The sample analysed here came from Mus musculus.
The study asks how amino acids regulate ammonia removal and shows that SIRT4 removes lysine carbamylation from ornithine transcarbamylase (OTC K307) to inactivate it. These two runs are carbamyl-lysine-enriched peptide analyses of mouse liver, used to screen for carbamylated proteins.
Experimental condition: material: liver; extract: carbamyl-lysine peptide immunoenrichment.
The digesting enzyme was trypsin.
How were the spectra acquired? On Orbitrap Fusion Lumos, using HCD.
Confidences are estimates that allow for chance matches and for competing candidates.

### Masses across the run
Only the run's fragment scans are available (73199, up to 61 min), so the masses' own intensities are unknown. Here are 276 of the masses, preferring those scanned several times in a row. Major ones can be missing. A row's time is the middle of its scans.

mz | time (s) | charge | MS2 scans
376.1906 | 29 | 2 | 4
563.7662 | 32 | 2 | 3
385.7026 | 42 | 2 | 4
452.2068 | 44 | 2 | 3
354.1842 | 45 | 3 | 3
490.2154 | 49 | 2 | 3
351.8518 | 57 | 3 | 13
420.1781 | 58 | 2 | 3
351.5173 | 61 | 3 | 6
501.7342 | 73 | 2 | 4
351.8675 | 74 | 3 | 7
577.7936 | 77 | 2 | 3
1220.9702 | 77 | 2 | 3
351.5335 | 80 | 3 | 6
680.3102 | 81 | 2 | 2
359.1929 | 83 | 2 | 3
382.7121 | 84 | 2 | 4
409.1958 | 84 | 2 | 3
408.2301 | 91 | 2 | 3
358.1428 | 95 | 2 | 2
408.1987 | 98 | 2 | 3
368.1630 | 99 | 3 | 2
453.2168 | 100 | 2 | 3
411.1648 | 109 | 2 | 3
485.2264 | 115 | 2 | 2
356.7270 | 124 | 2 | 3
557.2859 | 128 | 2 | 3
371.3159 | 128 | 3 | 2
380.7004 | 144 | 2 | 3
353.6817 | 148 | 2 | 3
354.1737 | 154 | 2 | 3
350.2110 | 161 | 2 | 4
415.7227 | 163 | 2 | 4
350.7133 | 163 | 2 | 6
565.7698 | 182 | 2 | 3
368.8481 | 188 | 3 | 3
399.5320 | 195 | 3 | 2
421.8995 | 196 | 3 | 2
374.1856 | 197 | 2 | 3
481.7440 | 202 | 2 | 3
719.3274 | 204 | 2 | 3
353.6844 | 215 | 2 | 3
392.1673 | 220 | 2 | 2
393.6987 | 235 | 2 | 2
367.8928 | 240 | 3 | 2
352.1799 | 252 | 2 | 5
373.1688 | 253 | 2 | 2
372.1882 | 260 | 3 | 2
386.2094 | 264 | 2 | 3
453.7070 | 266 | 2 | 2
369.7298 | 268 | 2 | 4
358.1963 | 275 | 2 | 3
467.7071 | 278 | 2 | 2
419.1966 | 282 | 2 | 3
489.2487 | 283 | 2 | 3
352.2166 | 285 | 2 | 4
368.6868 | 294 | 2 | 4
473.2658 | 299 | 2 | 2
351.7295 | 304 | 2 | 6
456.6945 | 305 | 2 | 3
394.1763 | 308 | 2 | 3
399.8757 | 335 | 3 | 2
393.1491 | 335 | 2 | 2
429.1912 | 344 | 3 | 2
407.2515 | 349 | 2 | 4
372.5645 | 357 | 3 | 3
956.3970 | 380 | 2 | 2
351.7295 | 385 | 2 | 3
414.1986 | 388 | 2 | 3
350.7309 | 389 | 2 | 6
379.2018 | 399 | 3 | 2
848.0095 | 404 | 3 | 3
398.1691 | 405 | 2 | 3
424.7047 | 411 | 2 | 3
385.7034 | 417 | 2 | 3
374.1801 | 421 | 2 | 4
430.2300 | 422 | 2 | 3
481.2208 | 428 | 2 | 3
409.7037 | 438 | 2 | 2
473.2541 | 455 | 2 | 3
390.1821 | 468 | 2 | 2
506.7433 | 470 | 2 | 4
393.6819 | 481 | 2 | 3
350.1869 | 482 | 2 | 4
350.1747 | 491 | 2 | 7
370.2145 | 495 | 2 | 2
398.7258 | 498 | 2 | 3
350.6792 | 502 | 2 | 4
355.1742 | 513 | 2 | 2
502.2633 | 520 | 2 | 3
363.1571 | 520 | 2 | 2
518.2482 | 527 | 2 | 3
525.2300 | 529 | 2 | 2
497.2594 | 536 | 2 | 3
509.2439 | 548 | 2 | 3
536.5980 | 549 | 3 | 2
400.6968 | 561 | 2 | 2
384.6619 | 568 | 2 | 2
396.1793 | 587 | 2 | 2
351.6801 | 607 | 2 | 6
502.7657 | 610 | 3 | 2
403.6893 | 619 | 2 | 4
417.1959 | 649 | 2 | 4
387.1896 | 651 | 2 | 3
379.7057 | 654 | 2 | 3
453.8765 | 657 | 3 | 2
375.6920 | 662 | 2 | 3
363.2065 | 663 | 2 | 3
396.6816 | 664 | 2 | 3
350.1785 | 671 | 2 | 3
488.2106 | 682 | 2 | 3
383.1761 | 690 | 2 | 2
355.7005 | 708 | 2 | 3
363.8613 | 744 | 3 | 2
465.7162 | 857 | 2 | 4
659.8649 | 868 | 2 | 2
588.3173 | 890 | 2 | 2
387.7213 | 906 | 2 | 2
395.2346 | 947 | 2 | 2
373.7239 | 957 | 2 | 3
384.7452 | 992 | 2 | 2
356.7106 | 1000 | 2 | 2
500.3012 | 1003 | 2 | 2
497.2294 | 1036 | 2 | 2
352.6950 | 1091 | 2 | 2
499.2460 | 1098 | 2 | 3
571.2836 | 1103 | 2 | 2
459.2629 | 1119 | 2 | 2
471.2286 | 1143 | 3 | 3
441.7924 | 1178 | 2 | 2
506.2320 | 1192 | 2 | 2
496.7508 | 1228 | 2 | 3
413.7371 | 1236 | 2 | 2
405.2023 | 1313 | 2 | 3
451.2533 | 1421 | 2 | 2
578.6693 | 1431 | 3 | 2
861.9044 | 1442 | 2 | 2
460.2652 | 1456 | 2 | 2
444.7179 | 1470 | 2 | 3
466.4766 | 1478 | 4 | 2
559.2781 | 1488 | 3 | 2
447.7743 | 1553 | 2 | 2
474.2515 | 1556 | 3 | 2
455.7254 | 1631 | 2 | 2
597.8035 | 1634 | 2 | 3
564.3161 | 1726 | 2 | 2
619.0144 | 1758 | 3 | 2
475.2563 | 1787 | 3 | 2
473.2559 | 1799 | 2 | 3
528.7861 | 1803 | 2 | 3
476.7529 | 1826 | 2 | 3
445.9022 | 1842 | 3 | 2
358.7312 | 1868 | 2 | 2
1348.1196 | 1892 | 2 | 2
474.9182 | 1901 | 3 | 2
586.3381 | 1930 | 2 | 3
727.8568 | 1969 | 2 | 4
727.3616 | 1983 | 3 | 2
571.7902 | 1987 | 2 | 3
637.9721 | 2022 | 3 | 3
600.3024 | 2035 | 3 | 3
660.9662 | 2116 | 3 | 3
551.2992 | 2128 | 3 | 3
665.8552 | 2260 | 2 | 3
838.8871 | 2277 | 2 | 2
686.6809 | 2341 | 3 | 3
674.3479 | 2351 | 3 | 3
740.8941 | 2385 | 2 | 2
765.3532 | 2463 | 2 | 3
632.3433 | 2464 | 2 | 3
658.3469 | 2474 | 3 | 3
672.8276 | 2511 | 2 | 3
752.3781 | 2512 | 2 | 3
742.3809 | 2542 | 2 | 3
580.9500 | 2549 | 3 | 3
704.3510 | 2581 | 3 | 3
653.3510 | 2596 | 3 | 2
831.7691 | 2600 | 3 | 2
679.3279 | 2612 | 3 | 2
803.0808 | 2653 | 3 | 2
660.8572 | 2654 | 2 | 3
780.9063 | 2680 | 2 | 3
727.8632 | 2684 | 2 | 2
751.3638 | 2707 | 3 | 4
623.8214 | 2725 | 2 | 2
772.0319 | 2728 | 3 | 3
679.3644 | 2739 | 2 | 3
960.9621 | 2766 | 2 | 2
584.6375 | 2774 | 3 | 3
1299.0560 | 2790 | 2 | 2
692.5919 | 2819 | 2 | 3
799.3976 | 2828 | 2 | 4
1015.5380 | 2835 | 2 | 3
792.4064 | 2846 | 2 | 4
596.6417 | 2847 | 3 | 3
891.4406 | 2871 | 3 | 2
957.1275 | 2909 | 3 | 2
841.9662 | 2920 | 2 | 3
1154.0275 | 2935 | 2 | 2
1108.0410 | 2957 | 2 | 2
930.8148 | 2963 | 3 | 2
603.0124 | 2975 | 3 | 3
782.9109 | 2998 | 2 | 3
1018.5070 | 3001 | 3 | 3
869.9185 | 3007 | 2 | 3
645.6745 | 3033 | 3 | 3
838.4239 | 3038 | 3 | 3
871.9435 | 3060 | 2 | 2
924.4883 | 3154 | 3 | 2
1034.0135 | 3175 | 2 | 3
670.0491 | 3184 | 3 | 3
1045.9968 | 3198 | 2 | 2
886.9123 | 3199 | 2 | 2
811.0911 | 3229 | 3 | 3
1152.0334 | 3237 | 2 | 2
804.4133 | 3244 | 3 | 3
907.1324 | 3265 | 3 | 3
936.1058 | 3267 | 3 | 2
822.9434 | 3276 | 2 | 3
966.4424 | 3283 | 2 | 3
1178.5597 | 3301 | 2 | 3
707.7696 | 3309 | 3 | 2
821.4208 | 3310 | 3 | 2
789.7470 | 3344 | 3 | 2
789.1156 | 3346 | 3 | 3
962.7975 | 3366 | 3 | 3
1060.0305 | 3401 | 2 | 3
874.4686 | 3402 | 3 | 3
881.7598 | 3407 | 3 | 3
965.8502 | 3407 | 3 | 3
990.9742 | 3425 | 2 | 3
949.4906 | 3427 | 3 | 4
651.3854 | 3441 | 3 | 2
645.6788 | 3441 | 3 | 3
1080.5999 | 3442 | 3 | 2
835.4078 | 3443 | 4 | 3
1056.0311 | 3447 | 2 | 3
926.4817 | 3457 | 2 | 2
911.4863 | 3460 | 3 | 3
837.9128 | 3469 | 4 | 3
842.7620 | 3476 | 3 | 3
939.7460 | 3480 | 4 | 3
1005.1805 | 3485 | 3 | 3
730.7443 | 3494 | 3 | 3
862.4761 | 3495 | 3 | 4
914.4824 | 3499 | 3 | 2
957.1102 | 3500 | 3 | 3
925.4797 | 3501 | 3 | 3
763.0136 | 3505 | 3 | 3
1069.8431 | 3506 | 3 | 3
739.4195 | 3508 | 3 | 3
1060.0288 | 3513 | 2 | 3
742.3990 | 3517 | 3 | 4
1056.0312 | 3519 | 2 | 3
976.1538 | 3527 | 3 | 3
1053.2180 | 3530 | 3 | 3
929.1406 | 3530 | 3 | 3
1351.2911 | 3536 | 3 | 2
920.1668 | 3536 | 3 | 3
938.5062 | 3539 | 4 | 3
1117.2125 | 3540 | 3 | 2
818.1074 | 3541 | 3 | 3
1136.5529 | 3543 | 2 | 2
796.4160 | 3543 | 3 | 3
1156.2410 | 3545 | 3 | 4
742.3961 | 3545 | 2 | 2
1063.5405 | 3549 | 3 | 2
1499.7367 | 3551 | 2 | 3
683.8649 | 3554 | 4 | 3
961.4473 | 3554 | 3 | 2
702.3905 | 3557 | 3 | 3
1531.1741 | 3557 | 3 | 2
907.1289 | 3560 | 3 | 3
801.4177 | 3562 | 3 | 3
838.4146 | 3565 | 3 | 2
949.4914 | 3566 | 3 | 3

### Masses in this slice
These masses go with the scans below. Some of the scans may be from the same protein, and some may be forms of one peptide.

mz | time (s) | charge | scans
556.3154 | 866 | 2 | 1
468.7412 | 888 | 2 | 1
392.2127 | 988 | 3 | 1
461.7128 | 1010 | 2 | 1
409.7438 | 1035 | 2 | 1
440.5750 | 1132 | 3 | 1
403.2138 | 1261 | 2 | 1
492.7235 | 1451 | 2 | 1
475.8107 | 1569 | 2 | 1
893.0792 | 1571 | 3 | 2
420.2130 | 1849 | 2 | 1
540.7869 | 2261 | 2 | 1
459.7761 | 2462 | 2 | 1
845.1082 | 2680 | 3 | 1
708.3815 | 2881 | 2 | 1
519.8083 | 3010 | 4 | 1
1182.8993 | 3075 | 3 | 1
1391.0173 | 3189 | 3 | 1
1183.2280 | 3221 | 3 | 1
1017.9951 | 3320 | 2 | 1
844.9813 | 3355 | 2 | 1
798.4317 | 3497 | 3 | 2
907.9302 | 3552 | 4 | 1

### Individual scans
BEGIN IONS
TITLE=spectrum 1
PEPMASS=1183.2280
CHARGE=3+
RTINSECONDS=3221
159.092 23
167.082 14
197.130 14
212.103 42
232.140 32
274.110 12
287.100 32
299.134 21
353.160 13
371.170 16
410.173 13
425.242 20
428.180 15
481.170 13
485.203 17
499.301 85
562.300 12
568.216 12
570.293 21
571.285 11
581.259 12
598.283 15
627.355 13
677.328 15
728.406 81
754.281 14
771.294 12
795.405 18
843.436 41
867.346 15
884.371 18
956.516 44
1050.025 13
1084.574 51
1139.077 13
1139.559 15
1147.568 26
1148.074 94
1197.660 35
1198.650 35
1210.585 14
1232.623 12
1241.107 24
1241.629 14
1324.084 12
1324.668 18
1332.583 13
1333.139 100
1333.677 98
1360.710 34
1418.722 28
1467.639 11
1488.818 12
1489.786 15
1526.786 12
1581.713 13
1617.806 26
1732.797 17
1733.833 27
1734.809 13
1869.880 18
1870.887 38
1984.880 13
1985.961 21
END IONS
Fragment assignments: immonium W = 159.09, y2 = 232.14, b3 = 287.10, internal-PNS = 299.13, internal-PSW-H2O = 353.16, internal-PSW = 371.17, internal-PVLD = 425.24, internal-PNSE = 428.18, b5-NH3 = 481.17, internal-PNSEG = 485.20, y5 = 499.30, internal-PVLDH = 562.30, internal-PNSEGL = 598.28, y6 = 627.36, internal-PVLDHD = 677.33, y7 = 728.41, b8 = 771.29, y8 = 843.44, b9-NH3 = 867.35, b9 = 884.37, y9 = 956.52, y10 = 1084.57, y20-NH3++ = 1139.08, y20++ = 1147.57, y11 = 1197.66, y12 = 1360.71, y14 = 1617.81, y16 = 1869.88, y16 isotope = 1870.89
Proposed sequence: N[Deamidated]GNPNSEGLPSWPVLDHDEQYLQLDTQPAVGR
Probability: 65%
Could also be: NGN[Deamidated]PNSEGLPSWPVLDHDEQYLQLDTQPAVGR, probability 15%; NGNPNSEGLPSWPVLDHDEQ[Deamidated]YLQLDTQPAVGR, probability 5%
The fragments leave the site open.

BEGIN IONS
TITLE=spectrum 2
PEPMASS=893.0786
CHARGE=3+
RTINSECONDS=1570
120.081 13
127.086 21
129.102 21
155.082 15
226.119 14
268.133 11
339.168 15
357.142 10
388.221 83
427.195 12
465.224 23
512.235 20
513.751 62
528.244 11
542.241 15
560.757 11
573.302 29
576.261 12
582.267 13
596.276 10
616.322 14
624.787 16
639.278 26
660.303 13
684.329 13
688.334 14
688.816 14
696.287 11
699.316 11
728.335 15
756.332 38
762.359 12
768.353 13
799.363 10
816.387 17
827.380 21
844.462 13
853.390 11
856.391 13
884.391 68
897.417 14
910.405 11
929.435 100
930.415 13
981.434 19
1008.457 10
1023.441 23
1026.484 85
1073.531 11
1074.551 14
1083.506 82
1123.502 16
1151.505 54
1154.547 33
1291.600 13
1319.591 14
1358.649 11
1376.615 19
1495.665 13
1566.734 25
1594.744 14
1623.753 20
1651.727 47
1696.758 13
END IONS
Fragment assignments: -
Proposed sequence: none found

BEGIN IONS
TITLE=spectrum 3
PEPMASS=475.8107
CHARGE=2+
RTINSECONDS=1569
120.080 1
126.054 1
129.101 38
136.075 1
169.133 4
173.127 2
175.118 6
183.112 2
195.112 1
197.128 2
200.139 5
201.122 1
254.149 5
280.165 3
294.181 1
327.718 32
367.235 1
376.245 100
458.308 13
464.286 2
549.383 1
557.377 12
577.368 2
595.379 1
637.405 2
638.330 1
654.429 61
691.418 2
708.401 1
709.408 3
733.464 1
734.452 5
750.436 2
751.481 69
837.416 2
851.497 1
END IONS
Fragment assignments: internal-PV-CO = 169.13, y1 = 175.12, b2-NH3 = 183.11, internal-PP = 195.11, internal-PV = 197.13, b2 = 200.14, internal-PVG = 254.15, b3-NH3 = 280.17, internal-PPV = 294.18, y6++ = 327.72, internal-PVGL = 367.24, y7++ = 376.25, y4 = 458.31, internal-PPVGL = 464.29, y5 = 557.38, internal-PPVGLL = 577.37, y6-NH3 = 637.41, y6 = 654.43, y7-NH3 = 734.45, y7 = 751.48
Proposed sequence: AKPPVGLLR
Probability: 99%

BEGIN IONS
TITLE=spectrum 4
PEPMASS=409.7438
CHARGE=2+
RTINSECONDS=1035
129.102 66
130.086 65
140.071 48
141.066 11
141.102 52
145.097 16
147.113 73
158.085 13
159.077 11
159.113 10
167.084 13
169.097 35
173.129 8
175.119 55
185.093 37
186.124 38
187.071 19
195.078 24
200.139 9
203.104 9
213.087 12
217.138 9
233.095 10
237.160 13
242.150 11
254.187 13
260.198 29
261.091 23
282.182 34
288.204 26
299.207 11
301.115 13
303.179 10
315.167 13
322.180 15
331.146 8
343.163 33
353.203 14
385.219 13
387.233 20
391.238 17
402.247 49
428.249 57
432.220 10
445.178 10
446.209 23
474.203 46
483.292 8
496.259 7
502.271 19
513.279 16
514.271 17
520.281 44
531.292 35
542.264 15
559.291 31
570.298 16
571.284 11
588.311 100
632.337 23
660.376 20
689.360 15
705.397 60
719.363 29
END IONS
Fragment assignments: y1-H2O = 129.10, y1-NH3 = 130.09, y1 = 147.11, a2 = 159.08, b2 = 187.07, y2 = 260.20, internal-GKL = 299.21, b3 = 315.17, y3 = 391.24, b4 = 428.25, a5 = 531.29, b5-NH3 = 542.26, b5 = 559.29
Proposed sequence: EGKLMIK
Probability: 50%
Could also be: something unlisted, probability 50%

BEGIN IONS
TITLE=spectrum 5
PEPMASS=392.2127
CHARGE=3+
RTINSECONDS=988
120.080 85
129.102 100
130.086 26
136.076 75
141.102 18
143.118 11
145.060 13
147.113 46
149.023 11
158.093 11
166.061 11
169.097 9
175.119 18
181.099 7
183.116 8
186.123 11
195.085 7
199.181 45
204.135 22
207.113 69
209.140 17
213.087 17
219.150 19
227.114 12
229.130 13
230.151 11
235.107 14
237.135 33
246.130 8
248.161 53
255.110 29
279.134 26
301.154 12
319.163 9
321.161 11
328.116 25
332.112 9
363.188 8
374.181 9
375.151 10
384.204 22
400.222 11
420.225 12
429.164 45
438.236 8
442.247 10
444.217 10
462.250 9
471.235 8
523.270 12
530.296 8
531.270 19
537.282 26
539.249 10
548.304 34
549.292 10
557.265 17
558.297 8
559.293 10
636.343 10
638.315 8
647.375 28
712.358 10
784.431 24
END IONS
Fragment assignments: immonium F = 120.08, y1-H2O = 129.10, y1-NH3 = 130.09, b2 = 145.06, y1 = 147.11, y2-H2O = 230.15, y2 = 248.16, y3 = 363.19, y6-NH3++ = 384.20, internal-VK[Carbamidomethyl]D = 400.22, y7++ = 442.25, internal-SFVH = 471.24, y4-H2O = 530.30, y4-NH3 = 531.27, y4 = 548.30, y9++ = 559.29, y5 = 647.38, y6 = 784.43
Proposed sequence: GSFVHVK[Carbamidomethyl]DTK
Probability: 75%
Could also be: something unlisted, probability 25%

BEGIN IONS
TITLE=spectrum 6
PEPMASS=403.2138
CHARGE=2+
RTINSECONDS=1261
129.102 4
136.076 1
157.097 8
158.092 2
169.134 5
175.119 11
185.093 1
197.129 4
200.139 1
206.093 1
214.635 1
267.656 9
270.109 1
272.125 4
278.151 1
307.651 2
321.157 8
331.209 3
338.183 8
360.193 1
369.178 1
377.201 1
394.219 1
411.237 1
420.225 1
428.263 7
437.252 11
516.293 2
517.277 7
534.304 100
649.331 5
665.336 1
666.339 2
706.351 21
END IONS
Fragment assignments: a2 = 129.10, immonium Y = 136.08, b2 = 157.10, y1-NH3 = 158.09, internal-PV-CO = 169.13, y1 = 175.12, internal-PV = 197.13, y4++ = 267.66, internal-GDP = 270.11, b3 = 272.13, y2-NH3 = 321.16, y2 = 338.18, internal-PVY = 360.19, b4 = 369.18, y3-NH3 = 420.23, y3 = 437.25, y4-H2O = 516.29, y4-NH3 = 517.28, y4 = 534.30, y5 = 649.33, y6 = 706.35
Proposed sequence: VGDPVYR
Probability: 99%
Probably mixed in: KGHAVGDIPGVR, 3+, precursor 402.56. Ions: y3 = 331.21, b4 = 394.22, y4 = 428.26, b7 = 665.34

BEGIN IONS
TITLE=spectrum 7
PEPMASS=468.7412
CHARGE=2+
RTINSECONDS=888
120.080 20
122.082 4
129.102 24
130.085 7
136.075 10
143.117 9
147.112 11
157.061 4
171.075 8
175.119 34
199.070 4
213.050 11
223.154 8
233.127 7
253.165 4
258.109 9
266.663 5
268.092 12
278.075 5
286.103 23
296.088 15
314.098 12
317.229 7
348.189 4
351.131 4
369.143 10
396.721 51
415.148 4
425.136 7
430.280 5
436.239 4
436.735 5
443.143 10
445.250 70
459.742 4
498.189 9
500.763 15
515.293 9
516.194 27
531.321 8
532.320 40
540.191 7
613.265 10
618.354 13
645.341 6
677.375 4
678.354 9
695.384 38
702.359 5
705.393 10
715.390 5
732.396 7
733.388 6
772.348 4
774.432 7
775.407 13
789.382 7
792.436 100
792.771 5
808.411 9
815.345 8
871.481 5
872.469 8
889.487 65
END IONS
Fragment assignments: y1 = 175.12, y8++ = 396.72, y4 = 430.28, p-H2O++ = 459.74, y5 = 531.32, y6 = 618.35, y7 = 705.39, y8-NH3 = 775.41, y8 = 792.44
Proposed sequence: GSSSSTALAR
Probability: 99%

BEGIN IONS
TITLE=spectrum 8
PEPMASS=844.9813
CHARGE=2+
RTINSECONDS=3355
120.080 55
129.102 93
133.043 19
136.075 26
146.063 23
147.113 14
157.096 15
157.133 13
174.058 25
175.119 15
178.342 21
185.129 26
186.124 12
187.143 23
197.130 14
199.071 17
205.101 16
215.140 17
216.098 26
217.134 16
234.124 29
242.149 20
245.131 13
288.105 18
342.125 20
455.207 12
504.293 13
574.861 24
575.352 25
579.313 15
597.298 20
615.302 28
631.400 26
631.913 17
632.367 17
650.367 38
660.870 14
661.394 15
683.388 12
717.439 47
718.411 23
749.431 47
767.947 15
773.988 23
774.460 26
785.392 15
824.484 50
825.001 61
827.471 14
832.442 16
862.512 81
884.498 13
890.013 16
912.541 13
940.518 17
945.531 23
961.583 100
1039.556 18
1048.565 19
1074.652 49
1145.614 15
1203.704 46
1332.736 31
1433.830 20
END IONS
Fragment assignments: immonium Y = 136.08, a2 = 157.13, y1 = 175.12, b2 = 185.13, b6-H2O = 597.30, b6 = 615.30, y5 = 650.37, y6 = 749.43, y7 = 862.51, a9 = 912.54, b9 = 940.52, y8 = 961.58, y9 = 1074.65, y10 = 1203.70, y11 = 1332.74
Proposed sequence: LAATEEIVIVAIQYR
Probability: 99%

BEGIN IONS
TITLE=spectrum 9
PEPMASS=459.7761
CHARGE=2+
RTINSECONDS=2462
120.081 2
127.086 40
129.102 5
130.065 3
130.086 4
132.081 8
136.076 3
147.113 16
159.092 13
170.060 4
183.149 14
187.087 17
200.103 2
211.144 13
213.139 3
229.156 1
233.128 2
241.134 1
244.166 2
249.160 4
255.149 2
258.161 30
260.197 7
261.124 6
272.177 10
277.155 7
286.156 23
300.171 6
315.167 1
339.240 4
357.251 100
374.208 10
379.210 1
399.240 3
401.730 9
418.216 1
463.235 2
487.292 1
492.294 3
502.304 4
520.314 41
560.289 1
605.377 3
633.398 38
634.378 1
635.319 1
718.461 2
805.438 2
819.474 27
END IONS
Fragment assignments: y1-H2O = 129.10, y1-NH3 = 130.09, immonium Y = 136.08, y1 = 147.11, immonium W = 159.09, internal-PI-CO = 183.15, internal-PI = 211.14, internal-YP-CO = 233.13, internal-IY-CO = 249.16, a2 = 258.16, y2 = 260.20, internal-YP = 261.12, internal-WI-CO = 272.18, internal-IY = 277.16, b2 = 286.16, internal-WI = 300.17, y3-H2O = 339.24, y3 = 357.25, internal-IYP = 374.21, b3 = 399.24, y6-NH3++ = 401.73, internal-WIY = 463.24, internal-IYPI = 487.29, y4-H2O = 502.30, y4 = 520.31, internal-WIYP = 560.29, y5 = 633.40, y6 = 819.47
Proposed sequence: VWIYPIK
Probability: 99%

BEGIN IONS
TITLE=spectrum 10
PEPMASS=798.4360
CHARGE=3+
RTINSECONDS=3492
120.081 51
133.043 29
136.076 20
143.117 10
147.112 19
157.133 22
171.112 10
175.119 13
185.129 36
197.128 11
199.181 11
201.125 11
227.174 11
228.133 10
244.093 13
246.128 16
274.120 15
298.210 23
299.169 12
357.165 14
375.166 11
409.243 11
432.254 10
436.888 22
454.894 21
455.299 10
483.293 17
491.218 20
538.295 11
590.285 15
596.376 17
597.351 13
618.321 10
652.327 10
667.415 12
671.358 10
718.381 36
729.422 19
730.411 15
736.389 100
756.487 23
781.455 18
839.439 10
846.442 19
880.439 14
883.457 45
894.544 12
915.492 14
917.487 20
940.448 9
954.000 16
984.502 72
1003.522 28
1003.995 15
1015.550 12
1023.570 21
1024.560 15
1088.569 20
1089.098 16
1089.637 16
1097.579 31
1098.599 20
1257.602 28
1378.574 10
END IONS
Fragment assignments: immonium F = 120.08, immonium C(cam) = 133.04, immonium Y = 136.08, internal-GL-CO = 143.12, y1 = 147.11, a2 = 157.13, internal-GL = 171.11, b2 = 185.13, internal-IL-CO = 199.18, internal-IL = 227.17, internal-GGL = 228.13, internal-IC[Carbamidomethyl]-CO = 246.13, internal-IC[Carbamidomethyl] = 274.12, b3 = 298.21, internal-LAGG = 299.17, internal-C[Carbamidomethyl]IT = 375.17, y3 = 409.24, a6 = 455.30, b6 = 483.29, y4 = 538.30, internal-PTEYV = 590.29, b7 = 596.38, b8 = 667.42, y6-H2O = 718.38, y6 = 736.39, b10 = 781.46, y7 = 883.46, b11 = 894.54, y8 = 984.50, b12 = 1023.57, y9 = 1097.58, y10 = 1257.60
Proposed sequence: AILAGGLAGGIEIC[Carbamidomethyl]ITFPTEYVK
Probability: 90%

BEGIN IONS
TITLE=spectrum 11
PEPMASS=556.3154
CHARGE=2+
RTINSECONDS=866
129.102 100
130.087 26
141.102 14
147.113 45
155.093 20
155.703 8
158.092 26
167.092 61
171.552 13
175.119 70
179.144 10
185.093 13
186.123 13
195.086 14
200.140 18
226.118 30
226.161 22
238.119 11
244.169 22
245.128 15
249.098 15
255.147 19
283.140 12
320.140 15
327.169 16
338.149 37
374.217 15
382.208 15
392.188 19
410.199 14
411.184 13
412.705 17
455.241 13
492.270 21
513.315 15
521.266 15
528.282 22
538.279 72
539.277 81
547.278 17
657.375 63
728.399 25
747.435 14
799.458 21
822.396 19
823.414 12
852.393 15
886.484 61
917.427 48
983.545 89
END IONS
Fragment assignments: y1-NH3 = 158.09, y1 = 175.12, internal-PSAA = 327.17, y3 = 374.22, y10++ = 492.27, y6 = 657.38, y7 = 728.40, y8 = 799.46, y9 = 886.48, y10 = 983.55
Proposed sequence: KPSAAPVSAQR
Probability: 99%

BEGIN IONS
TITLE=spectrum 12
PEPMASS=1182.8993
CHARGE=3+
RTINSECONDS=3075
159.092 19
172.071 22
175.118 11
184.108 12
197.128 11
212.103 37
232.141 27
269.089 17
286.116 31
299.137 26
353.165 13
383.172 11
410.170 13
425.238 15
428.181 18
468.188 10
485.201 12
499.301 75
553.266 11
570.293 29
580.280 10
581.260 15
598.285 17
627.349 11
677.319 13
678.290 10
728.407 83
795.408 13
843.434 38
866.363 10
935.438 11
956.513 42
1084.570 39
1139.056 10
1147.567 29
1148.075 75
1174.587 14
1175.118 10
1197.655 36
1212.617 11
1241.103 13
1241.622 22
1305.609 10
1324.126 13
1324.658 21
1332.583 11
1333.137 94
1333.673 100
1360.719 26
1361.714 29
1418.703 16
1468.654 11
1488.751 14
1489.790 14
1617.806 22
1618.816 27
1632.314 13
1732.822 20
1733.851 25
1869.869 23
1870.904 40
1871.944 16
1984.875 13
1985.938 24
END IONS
Fragment assignments: immonium W = 159.09, b2 = 172.07, y1 = 175.12, internal-NP-CO = 184.11, internal-PV = 197.13, internal-NP = 212.10, y2 = 232.14, b3-NH3 = 269.09, b3 = 286.12, b4 = 383.17, internal-PVLD = 425.24, internal-PNSEG = 485.20, y5 = 499.30, internal-PNSEGL = 598.29, y6 = 627.35, internal-PVLDHD = 677.32, y7 = 728.41, y8 = 843.43, b9-NH3 = 866.36, y9 = 956.51, y10 = 1084.57, y20-NH3++ = 1139.06, y20++ = 1147.57, y20++ isotope = 1148.08, y11 = 1197.66, y23-NH3++ = 1324.13, b13-H2O = 1332.58, y12 = 1360.72, y12 isotope = 1361.71, y13 = 1488.75, y14 = 1617.81, y14 isotope = 1618.82, y15 = 1732.82
Proposed sequence: NGNPNSEGLPSWPVLDHDEQYLQLDTQPAVGR
Probability: 99%

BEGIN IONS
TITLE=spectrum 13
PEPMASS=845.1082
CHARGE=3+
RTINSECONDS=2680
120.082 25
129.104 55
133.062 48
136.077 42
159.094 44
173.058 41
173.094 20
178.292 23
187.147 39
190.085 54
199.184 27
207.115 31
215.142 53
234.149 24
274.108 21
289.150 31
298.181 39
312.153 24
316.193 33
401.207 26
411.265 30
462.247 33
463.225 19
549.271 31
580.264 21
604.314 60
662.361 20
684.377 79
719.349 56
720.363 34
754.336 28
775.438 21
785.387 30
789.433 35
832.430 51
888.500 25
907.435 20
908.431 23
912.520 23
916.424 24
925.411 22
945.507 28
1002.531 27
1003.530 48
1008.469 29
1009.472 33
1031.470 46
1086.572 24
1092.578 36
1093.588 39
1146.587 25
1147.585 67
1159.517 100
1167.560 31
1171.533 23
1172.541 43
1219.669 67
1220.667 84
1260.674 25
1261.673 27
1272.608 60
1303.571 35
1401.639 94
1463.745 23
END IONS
Fragment assignments: immonium F = 120.08, y1-H2O = 129.10, y2 = 234.15, y4 = 462.25, y5 = 549.27, y6 = 662.36, y7 = 775.44, b7 = 789.43, b8 = 888.50, y8 = 912.52, y10 = 1086.57, b13 = 1261.67
Proposed sequence: DRVTIFGVSAGGTSVSSHILSPMSK
Probability: 90%

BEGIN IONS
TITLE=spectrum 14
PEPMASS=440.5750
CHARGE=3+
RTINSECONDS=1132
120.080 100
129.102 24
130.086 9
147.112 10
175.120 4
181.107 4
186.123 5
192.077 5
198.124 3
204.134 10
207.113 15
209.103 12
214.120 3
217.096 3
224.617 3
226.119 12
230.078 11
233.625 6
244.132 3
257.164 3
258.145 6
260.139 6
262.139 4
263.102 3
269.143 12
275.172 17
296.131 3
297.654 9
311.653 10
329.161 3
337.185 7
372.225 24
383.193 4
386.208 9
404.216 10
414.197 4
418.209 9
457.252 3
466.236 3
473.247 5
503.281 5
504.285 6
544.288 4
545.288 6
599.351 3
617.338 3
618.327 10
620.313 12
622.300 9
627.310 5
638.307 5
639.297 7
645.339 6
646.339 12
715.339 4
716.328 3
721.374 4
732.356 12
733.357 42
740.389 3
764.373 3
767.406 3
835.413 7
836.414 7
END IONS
Fragment assignments: y1-H2O = 129.10, y1-NH3 = 130.09, y1 = 147.11, a2 = 181.11, b2 = 209.10, y2-H2O = 257.16, y2-NH3 = 258.15, y2 = 275.17, b3 = 296.13, b7++ = 311.65, y3 = 372.23, b9++ = 418.21, b10-NH3++ = 466.24, y10-NH3++ = 504.29, y5 = 599.35, b7 = 622.30, b8 = 721.37, b9 = 835.41, b9 isotope = 836.41
Proposed sequence: AHSST[Dehydrated]VGVNLPQK
Probability: 45%
Could also be: AHSS[Dehydrated]TVGVNLPQK, probability 30%; AHS[Dehydrated]STVGVNLPQK, probability 10%
The fragments leave the site open.

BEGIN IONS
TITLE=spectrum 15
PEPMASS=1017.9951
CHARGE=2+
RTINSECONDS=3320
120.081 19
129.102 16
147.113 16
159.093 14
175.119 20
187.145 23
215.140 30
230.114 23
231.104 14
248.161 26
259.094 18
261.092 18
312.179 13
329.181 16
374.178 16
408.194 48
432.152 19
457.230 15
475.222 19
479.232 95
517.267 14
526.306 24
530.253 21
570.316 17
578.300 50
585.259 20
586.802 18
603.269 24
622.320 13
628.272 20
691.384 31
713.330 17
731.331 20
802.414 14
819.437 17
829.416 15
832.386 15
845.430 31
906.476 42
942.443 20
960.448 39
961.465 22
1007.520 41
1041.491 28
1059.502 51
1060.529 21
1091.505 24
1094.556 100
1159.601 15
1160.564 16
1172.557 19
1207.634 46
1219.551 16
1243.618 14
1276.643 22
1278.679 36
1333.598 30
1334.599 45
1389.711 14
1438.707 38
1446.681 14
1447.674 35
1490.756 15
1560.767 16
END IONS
Fragment assignments: y1-H2O = 129.10, y1 = 147.11, immonium W = 159.09, b3 = 432.15, b5-H2O = 628.27, y13++ = 802.41, y10 = 1276.64, y11 = 1389.71, y12 = 1490.76
Proposed sequence: [Acetyl]-MEELTIWEQHTATLYK
Probability: 65%
Could also be: something unlisted, probability 35%

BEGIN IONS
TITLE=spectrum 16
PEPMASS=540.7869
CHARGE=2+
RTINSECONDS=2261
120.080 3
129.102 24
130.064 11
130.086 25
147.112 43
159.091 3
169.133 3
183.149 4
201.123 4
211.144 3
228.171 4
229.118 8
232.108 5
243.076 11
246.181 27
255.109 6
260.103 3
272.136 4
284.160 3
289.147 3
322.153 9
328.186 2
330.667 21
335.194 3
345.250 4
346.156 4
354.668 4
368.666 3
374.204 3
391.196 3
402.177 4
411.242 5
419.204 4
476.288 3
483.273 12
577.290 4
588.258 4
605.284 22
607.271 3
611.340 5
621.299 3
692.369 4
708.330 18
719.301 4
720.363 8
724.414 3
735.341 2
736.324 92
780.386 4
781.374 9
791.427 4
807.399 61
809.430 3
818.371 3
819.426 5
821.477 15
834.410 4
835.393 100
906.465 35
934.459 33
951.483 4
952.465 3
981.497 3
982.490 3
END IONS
Fragment assignments: immonium F = 120.08, y1-H2O = 129.10, y1-NH3 = 130.09, y1 = 147.11, immonium W = 159.09, y2-H2O = 228.17, y2 = 246.18, b2-NH3 = 255.11, b2 = 272.14, y3 = 345.25, b5++ = 368.67, b3-NH3 = 402.18, b3 = 419.20, y4 = 476.29, y7++ = 483.27, a4 = 577.29, b4-NH3 = 588.26, b4 = 605.28, internal-RFWM = 621.30, a5 = 708.33, b5-NH3 = 719.30, b5 = 736.32, a6 = 807.40, b6-NH3 = 818.37, b6 = 835.39, a7 = 906.47, b7 = 934.46
Proposed sequence: DRFWMVVK
Probability: 99%

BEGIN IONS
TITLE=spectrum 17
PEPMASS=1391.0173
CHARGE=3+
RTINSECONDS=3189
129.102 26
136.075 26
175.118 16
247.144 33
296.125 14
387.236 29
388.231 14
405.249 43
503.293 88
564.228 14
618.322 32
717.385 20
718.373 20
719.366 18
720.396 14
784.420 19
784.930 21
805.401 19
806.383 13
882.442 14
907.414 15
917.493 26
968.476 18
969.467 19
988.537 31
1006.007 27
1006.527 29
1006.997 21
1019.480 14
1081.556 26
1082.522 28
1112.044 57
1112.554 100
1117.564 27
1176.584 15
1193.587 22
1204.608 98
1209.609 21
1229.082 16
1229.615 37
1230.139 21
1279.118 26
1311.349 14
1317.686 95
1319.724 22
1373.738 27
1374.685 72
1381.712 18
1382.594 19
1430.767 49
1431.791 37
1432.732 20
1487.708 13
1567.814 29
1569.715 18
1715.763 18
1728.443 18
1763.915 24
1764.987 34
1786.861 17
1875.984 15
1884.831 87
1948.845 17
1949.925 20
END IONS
Fragment assignments: immonium Y = 136.08, y1 = 175.12, b3-H2O = 387.24, b3 = 405.25, y4 = 503.29, internal-PSESY = 564.23, y5 = 618.32, y6 = 717.39, b6 = 718.37, y14++ = 784.42, b7 = 805.40, y8 = 917.49, b8 = 968.48, y9 = 988.54, y18++ = 1006.01, b9 = 1081.56, y20++ = 1112.04, y20++ isotope = 1112.55, y10 = 1117.56, y21++ = 1193.59, y11 = 1204.61, b10 = 1209.61, y22++ = 1229.08, y12 = 1317.69, y13 = 1430.77, y14 = 1567.81
Proposed sequence: KLYPSESYLQNYEVAYPDC[Carbamidomethyl]SPVHLISEASLVDLNTR
Probability: 99%

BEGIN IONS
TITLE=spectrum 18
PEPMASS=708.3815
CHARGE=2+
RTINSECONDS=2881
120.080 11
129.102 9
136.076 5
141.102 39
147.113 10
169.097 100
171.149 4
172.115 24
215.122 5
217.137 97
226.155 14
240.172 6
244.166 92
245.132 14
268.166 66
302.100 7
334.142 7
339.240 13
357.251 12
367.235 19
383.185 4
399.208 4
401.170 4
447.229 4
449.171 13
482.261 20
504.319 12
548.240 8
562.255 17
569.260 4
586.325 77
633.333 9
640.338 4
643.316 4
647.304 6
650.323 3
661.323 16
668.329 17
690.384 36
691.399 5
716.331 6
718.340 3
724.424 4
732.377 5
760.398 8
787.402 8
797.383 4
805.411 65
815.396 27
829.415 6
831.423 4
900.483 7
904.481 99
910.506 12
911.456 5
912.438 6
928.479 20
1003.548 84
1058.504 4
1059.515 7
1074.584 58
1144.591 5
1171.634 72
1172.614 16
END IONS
Fragment assignments: immonium F = 120.08, y1-H2O = 129.10, internal-PA-CO = 141.10, y1 = 147.11, internal-PA = 169.10, a2 = 217.14, y2-H2O = 226.16, y2 = 244.17, b2 = 245.13, internal-PAV = 268.17, internal-DGE = 302.10, internal-GEF = 334.14, y3-H2O = 339.24, y3 = 357.25, internal-PAVV = 367.24, internal-VDGE = 401.17, internal-DGEF = 449.17, internal-PAVVD = 482.26, y4 = 504.32, y11++ = 586.33, y6 = 690.38, y7-H2O = 787.40, y7 = 805.41, y8 = 904.48, b9 = 912.44, y9 = 1003.55, b10 = 1059.52, y10 = 1074.58, y11 = 1171.63, b11 = 1172.61
Proposed sequence: MIPAVVDGEFLPK
Probability: 99%

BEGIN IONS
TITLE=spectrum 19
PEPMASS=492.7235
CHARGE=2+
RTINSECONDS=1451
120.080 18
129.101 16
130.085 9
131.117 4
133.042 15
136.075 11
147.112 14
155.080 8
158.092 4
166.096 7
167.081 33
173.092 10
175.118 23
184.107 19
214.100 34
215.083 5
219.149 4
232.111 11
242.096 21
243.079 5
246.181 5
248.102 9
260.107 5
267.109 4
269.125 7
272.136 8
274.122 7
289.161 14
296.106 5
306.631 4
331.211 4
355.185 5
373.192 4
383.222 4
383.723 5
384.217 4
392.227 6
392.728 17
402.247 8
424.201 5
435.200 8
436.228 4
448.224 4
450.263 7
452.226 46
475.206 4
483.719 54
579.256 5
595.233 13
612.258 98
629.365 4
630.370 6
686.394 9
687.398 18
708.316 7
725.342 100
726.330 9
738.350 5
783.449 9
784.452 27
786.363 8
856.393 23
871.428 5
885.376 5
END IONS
Fragment assignments: immonium C(cam) = 133.04, immonium Y = 136.08, y1-NH3 = 158.09, y1 = 175.12, a2 = 232.11, b2-H2O = 242.10, b2-NH3 = 243.08, b2 = 260.11, y2-NH3 = 272.14, internal-LC[Carbamidomethyl] = 274.12, y2 = 289.16, y4++ = 306.63, b3-H2O = 355.19, b3 = 373.19, y3-NH3 = 435.20, y3 = 452.23, p-H2O++ = 483.72, y4-NH3 = 595.23, y4 = 612.26, y5-NH3 = 708.32, y5 = 725.34, y6 = 856.39
Proposed sequence: QMLC[Carbamidomethyl]YNR
Probability: 99%

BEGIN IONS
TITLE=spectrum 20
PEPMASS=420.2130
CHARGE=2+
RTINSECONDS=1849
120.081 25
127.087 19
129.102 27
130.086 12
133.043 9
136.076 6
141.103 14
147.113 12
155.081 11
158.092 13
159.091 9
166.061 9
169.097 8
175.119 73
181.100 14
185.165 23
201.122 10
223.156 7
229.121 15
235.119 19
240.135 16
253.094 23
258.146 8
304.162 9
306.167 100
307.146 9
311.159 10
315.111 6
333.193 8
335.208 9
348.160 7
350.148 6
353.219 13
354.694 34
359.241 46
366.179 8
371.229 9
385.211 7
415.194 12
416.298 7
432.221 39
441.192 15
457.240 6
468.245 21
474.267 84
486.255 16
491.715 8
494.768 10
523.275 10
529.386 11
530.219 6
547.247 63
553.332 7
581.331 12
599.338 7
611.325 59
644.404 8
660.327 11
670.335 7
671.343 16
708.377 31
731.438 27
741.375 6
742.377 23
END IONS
Fragment assignments: -
Proposed sequence: no peptide assigned

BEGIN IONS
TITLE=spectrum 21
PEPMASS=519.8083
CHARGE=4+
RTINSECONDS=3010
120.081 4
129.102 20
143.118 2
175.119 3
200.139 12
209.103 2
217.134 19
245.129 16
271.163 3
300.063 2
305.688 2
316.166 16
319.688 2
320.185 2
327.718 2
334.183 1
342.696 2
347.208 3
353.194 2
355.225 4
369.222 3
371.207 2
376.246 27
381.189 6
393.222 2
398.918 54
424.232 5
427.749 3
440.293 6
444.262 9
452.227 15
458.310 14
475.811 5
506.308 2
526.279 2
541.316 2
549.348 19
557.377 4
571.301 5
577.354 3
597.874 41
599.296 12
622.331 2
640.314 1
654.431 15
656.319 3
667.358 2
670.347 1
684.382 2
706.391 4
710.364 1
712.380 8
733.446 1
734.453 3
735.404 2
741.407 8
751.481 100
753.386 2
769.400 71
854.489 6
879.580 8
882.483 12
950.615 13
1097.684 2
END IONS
Relative to scan 3, the neutral mass is about 1125.60 Da heavier. Shared peaks include that scan's y1, y4, y5, y6, y6++, y7 and y7++.
Fragment assignments: immonium F = 120.08, y1 = 175.12, internal-AK = 200.14, internal-HA = 209.10, internal-PF-CO = 217.13, internal-PF = 245.13, internal-PFA = 316.17, y6++ = 327.72, internal-FAK = 347.21, a4 = 353.19, y7++ = 376.25, b4 = 381.19, y11+++ = 398.92, a5 = 424.23, y8++ = 440.29, internal-PFAK = 444.26, b5 = 452.23, y4 = 458.31, y9++ = 475.81, internal-PFAKP = 541.32, y10++ = 549.35, y5 = 557.38, a6 = 571.30, y11++ = 597.87, b6 = 599.30, y6 = 654.43, a7 = 684.38, b7 = 712.38, y7-NH3 = 734.45, a8 = 741.41, y7 = 751.48, b8 = 769.40, a9 = 854.49, y8 = 879.58, b9 = 882.48, y9 = 950.62, y10 = 1097.68
Proposed sequence: SGVHAFLGIPFAKPPVGLLR
Probability: 99%

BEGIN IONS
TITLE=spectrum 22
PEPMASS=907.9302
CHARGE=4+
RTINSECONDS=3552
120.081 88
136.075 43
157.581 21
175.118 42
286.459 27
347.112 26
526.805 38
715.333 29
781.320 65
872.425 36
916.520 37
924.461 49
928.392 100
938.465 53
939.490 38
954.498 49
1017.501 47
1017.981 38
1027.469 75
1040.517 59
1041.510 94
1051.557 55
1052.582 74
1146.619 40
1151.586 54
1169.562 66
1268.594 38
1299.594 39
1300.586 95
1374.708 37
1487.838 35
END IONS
Fragment assignments: immonium F = 120.08, immonium Y = 136.08, y1 = 175.12, b8 = 781.32, y7 = 916.52, y15++ = 924.46, b9 = 928.39, y16++ = 1017.50, b10 = 1027.47, y9 = 1146.62, b13-H2O = 1300.59, y11 = 1374.71
Proposed sequence: ADHGDDVAFVFGSYLWDMNLDLTEEEELLKR with an M+1 precursor
Probability: 90%

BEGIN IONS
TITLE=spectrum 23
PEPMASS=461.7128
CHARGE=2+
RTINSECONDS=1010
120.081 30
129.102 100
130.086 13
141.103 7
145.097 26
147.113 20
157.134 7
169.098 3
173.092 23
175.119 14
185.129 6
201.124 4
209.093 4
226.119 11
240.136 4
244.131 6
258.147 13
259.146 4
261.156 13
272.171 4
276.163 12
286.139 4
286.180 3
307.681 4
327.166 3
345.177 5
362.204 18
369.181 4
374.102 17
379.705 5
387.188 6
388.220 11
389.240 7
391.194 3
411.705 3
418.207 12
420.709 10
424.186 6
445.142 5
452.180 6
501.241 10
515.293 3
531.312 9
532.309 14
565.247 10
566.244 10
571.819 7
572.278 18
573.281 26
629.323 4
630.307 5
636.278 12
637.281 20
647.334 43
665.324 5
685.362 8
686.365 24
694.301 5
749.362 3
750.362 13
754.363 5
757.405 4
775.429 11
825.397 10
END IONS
Fragment assignments: -
Proposed sequence: no confident match

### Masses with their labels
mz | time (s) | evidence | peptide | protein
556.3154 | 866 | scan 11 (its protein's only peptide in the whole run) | KPSAAPVSAQR | Brap (rests on one peptide)
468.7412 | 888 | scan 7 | GSSSSTALAR | Mtarc2
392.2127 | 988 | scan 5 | GSFVHVK[Carbamidomethyl]DTK (uncertain) | Ces2a, if the peptide is right
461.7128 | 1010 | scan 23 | no label | -
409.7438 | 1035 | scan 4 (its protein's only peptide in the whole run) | EGKLMIK (only a guess) | Usp9y, if the peptide is right (rests on one peptide)
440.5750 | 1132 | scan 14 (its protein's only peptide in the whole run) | AHSST[Dehydrated]VGVNLPQK (site uncertain) | Pgk2 (rests on one peptide)
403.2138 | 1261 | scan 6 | VGDPVYR | Mtarc2
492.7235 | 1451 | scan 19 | QMLC[Carbamidomethyl]YNR | Pmpcb
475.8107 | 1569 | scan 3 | AKPPVGLLR | Ces2a
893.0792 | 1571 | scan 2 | no label | -
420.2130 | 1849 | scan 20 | no label | -
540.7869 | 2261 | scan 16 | DRFWMVVK | Mtarc2
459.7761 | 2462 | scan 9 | VWIYPIK | Mtarc2
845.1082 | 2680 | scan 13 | DRVTIFGVSAGGTSVSSHILSPMSK | Ces2a
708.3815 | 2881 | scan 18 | MIPAVVDGEFLPK | Ces2a
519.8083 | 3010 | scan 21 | SGVHAFLGIPFAKPPVGLLR | Ces2a
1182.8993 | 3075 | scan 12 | NGNPNSEGLPSWPVLDHDEQYLQLDTQPAVGR | Ces2a
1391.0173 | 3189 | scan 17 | KLYPSESYLQNYEVAYPDC[Carbamidomethyl]SPVHLISEASLVDLNTR | Mtarc2
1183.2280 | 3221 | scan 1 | N[Deamidated]GNPNSEGLPSWPVLDHDEQYLQLDTQPAVGR (site uncertain) | Ces2a
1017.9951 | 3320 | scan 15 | [Acetyl]-MEELTIWEQHTATLYK (uncertain) | Tjp3, if the peptide is right
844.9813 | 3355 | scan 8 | LAATEEIVIVAIQYR | Ces2a
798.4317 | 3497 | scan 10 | AILAGGLAGGIEIC[Carbamidomethyl]ITFPTEYVK | Slc25a1
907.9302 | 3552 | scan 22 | ADHGDDVAFVFGSYLWDMNLDLTEEEELLKR with an M+1 precursor | Ces2a

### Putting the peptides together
- Scans 1, 3, 8, 12, 13, 18, 21 and 22: 7 peptides of Pyrethroid hydrolase Ces2a (Ces2a, Q8QZR3). These scans cover residues 53-72, 163-177, 219-243, 308-320, 454-484 and 496-527 of its 558 residues. Scan 5 may belong here too.
- Scans 6, 7, 9, 16 and 17: 5 peptides of Mitochondrial amidoxime reducing component 2 (Mtarc2, Q922Q1). These scans cover residues 2-11, 60-66, 90-97, 193-228 and 329-335 of its 338 residues.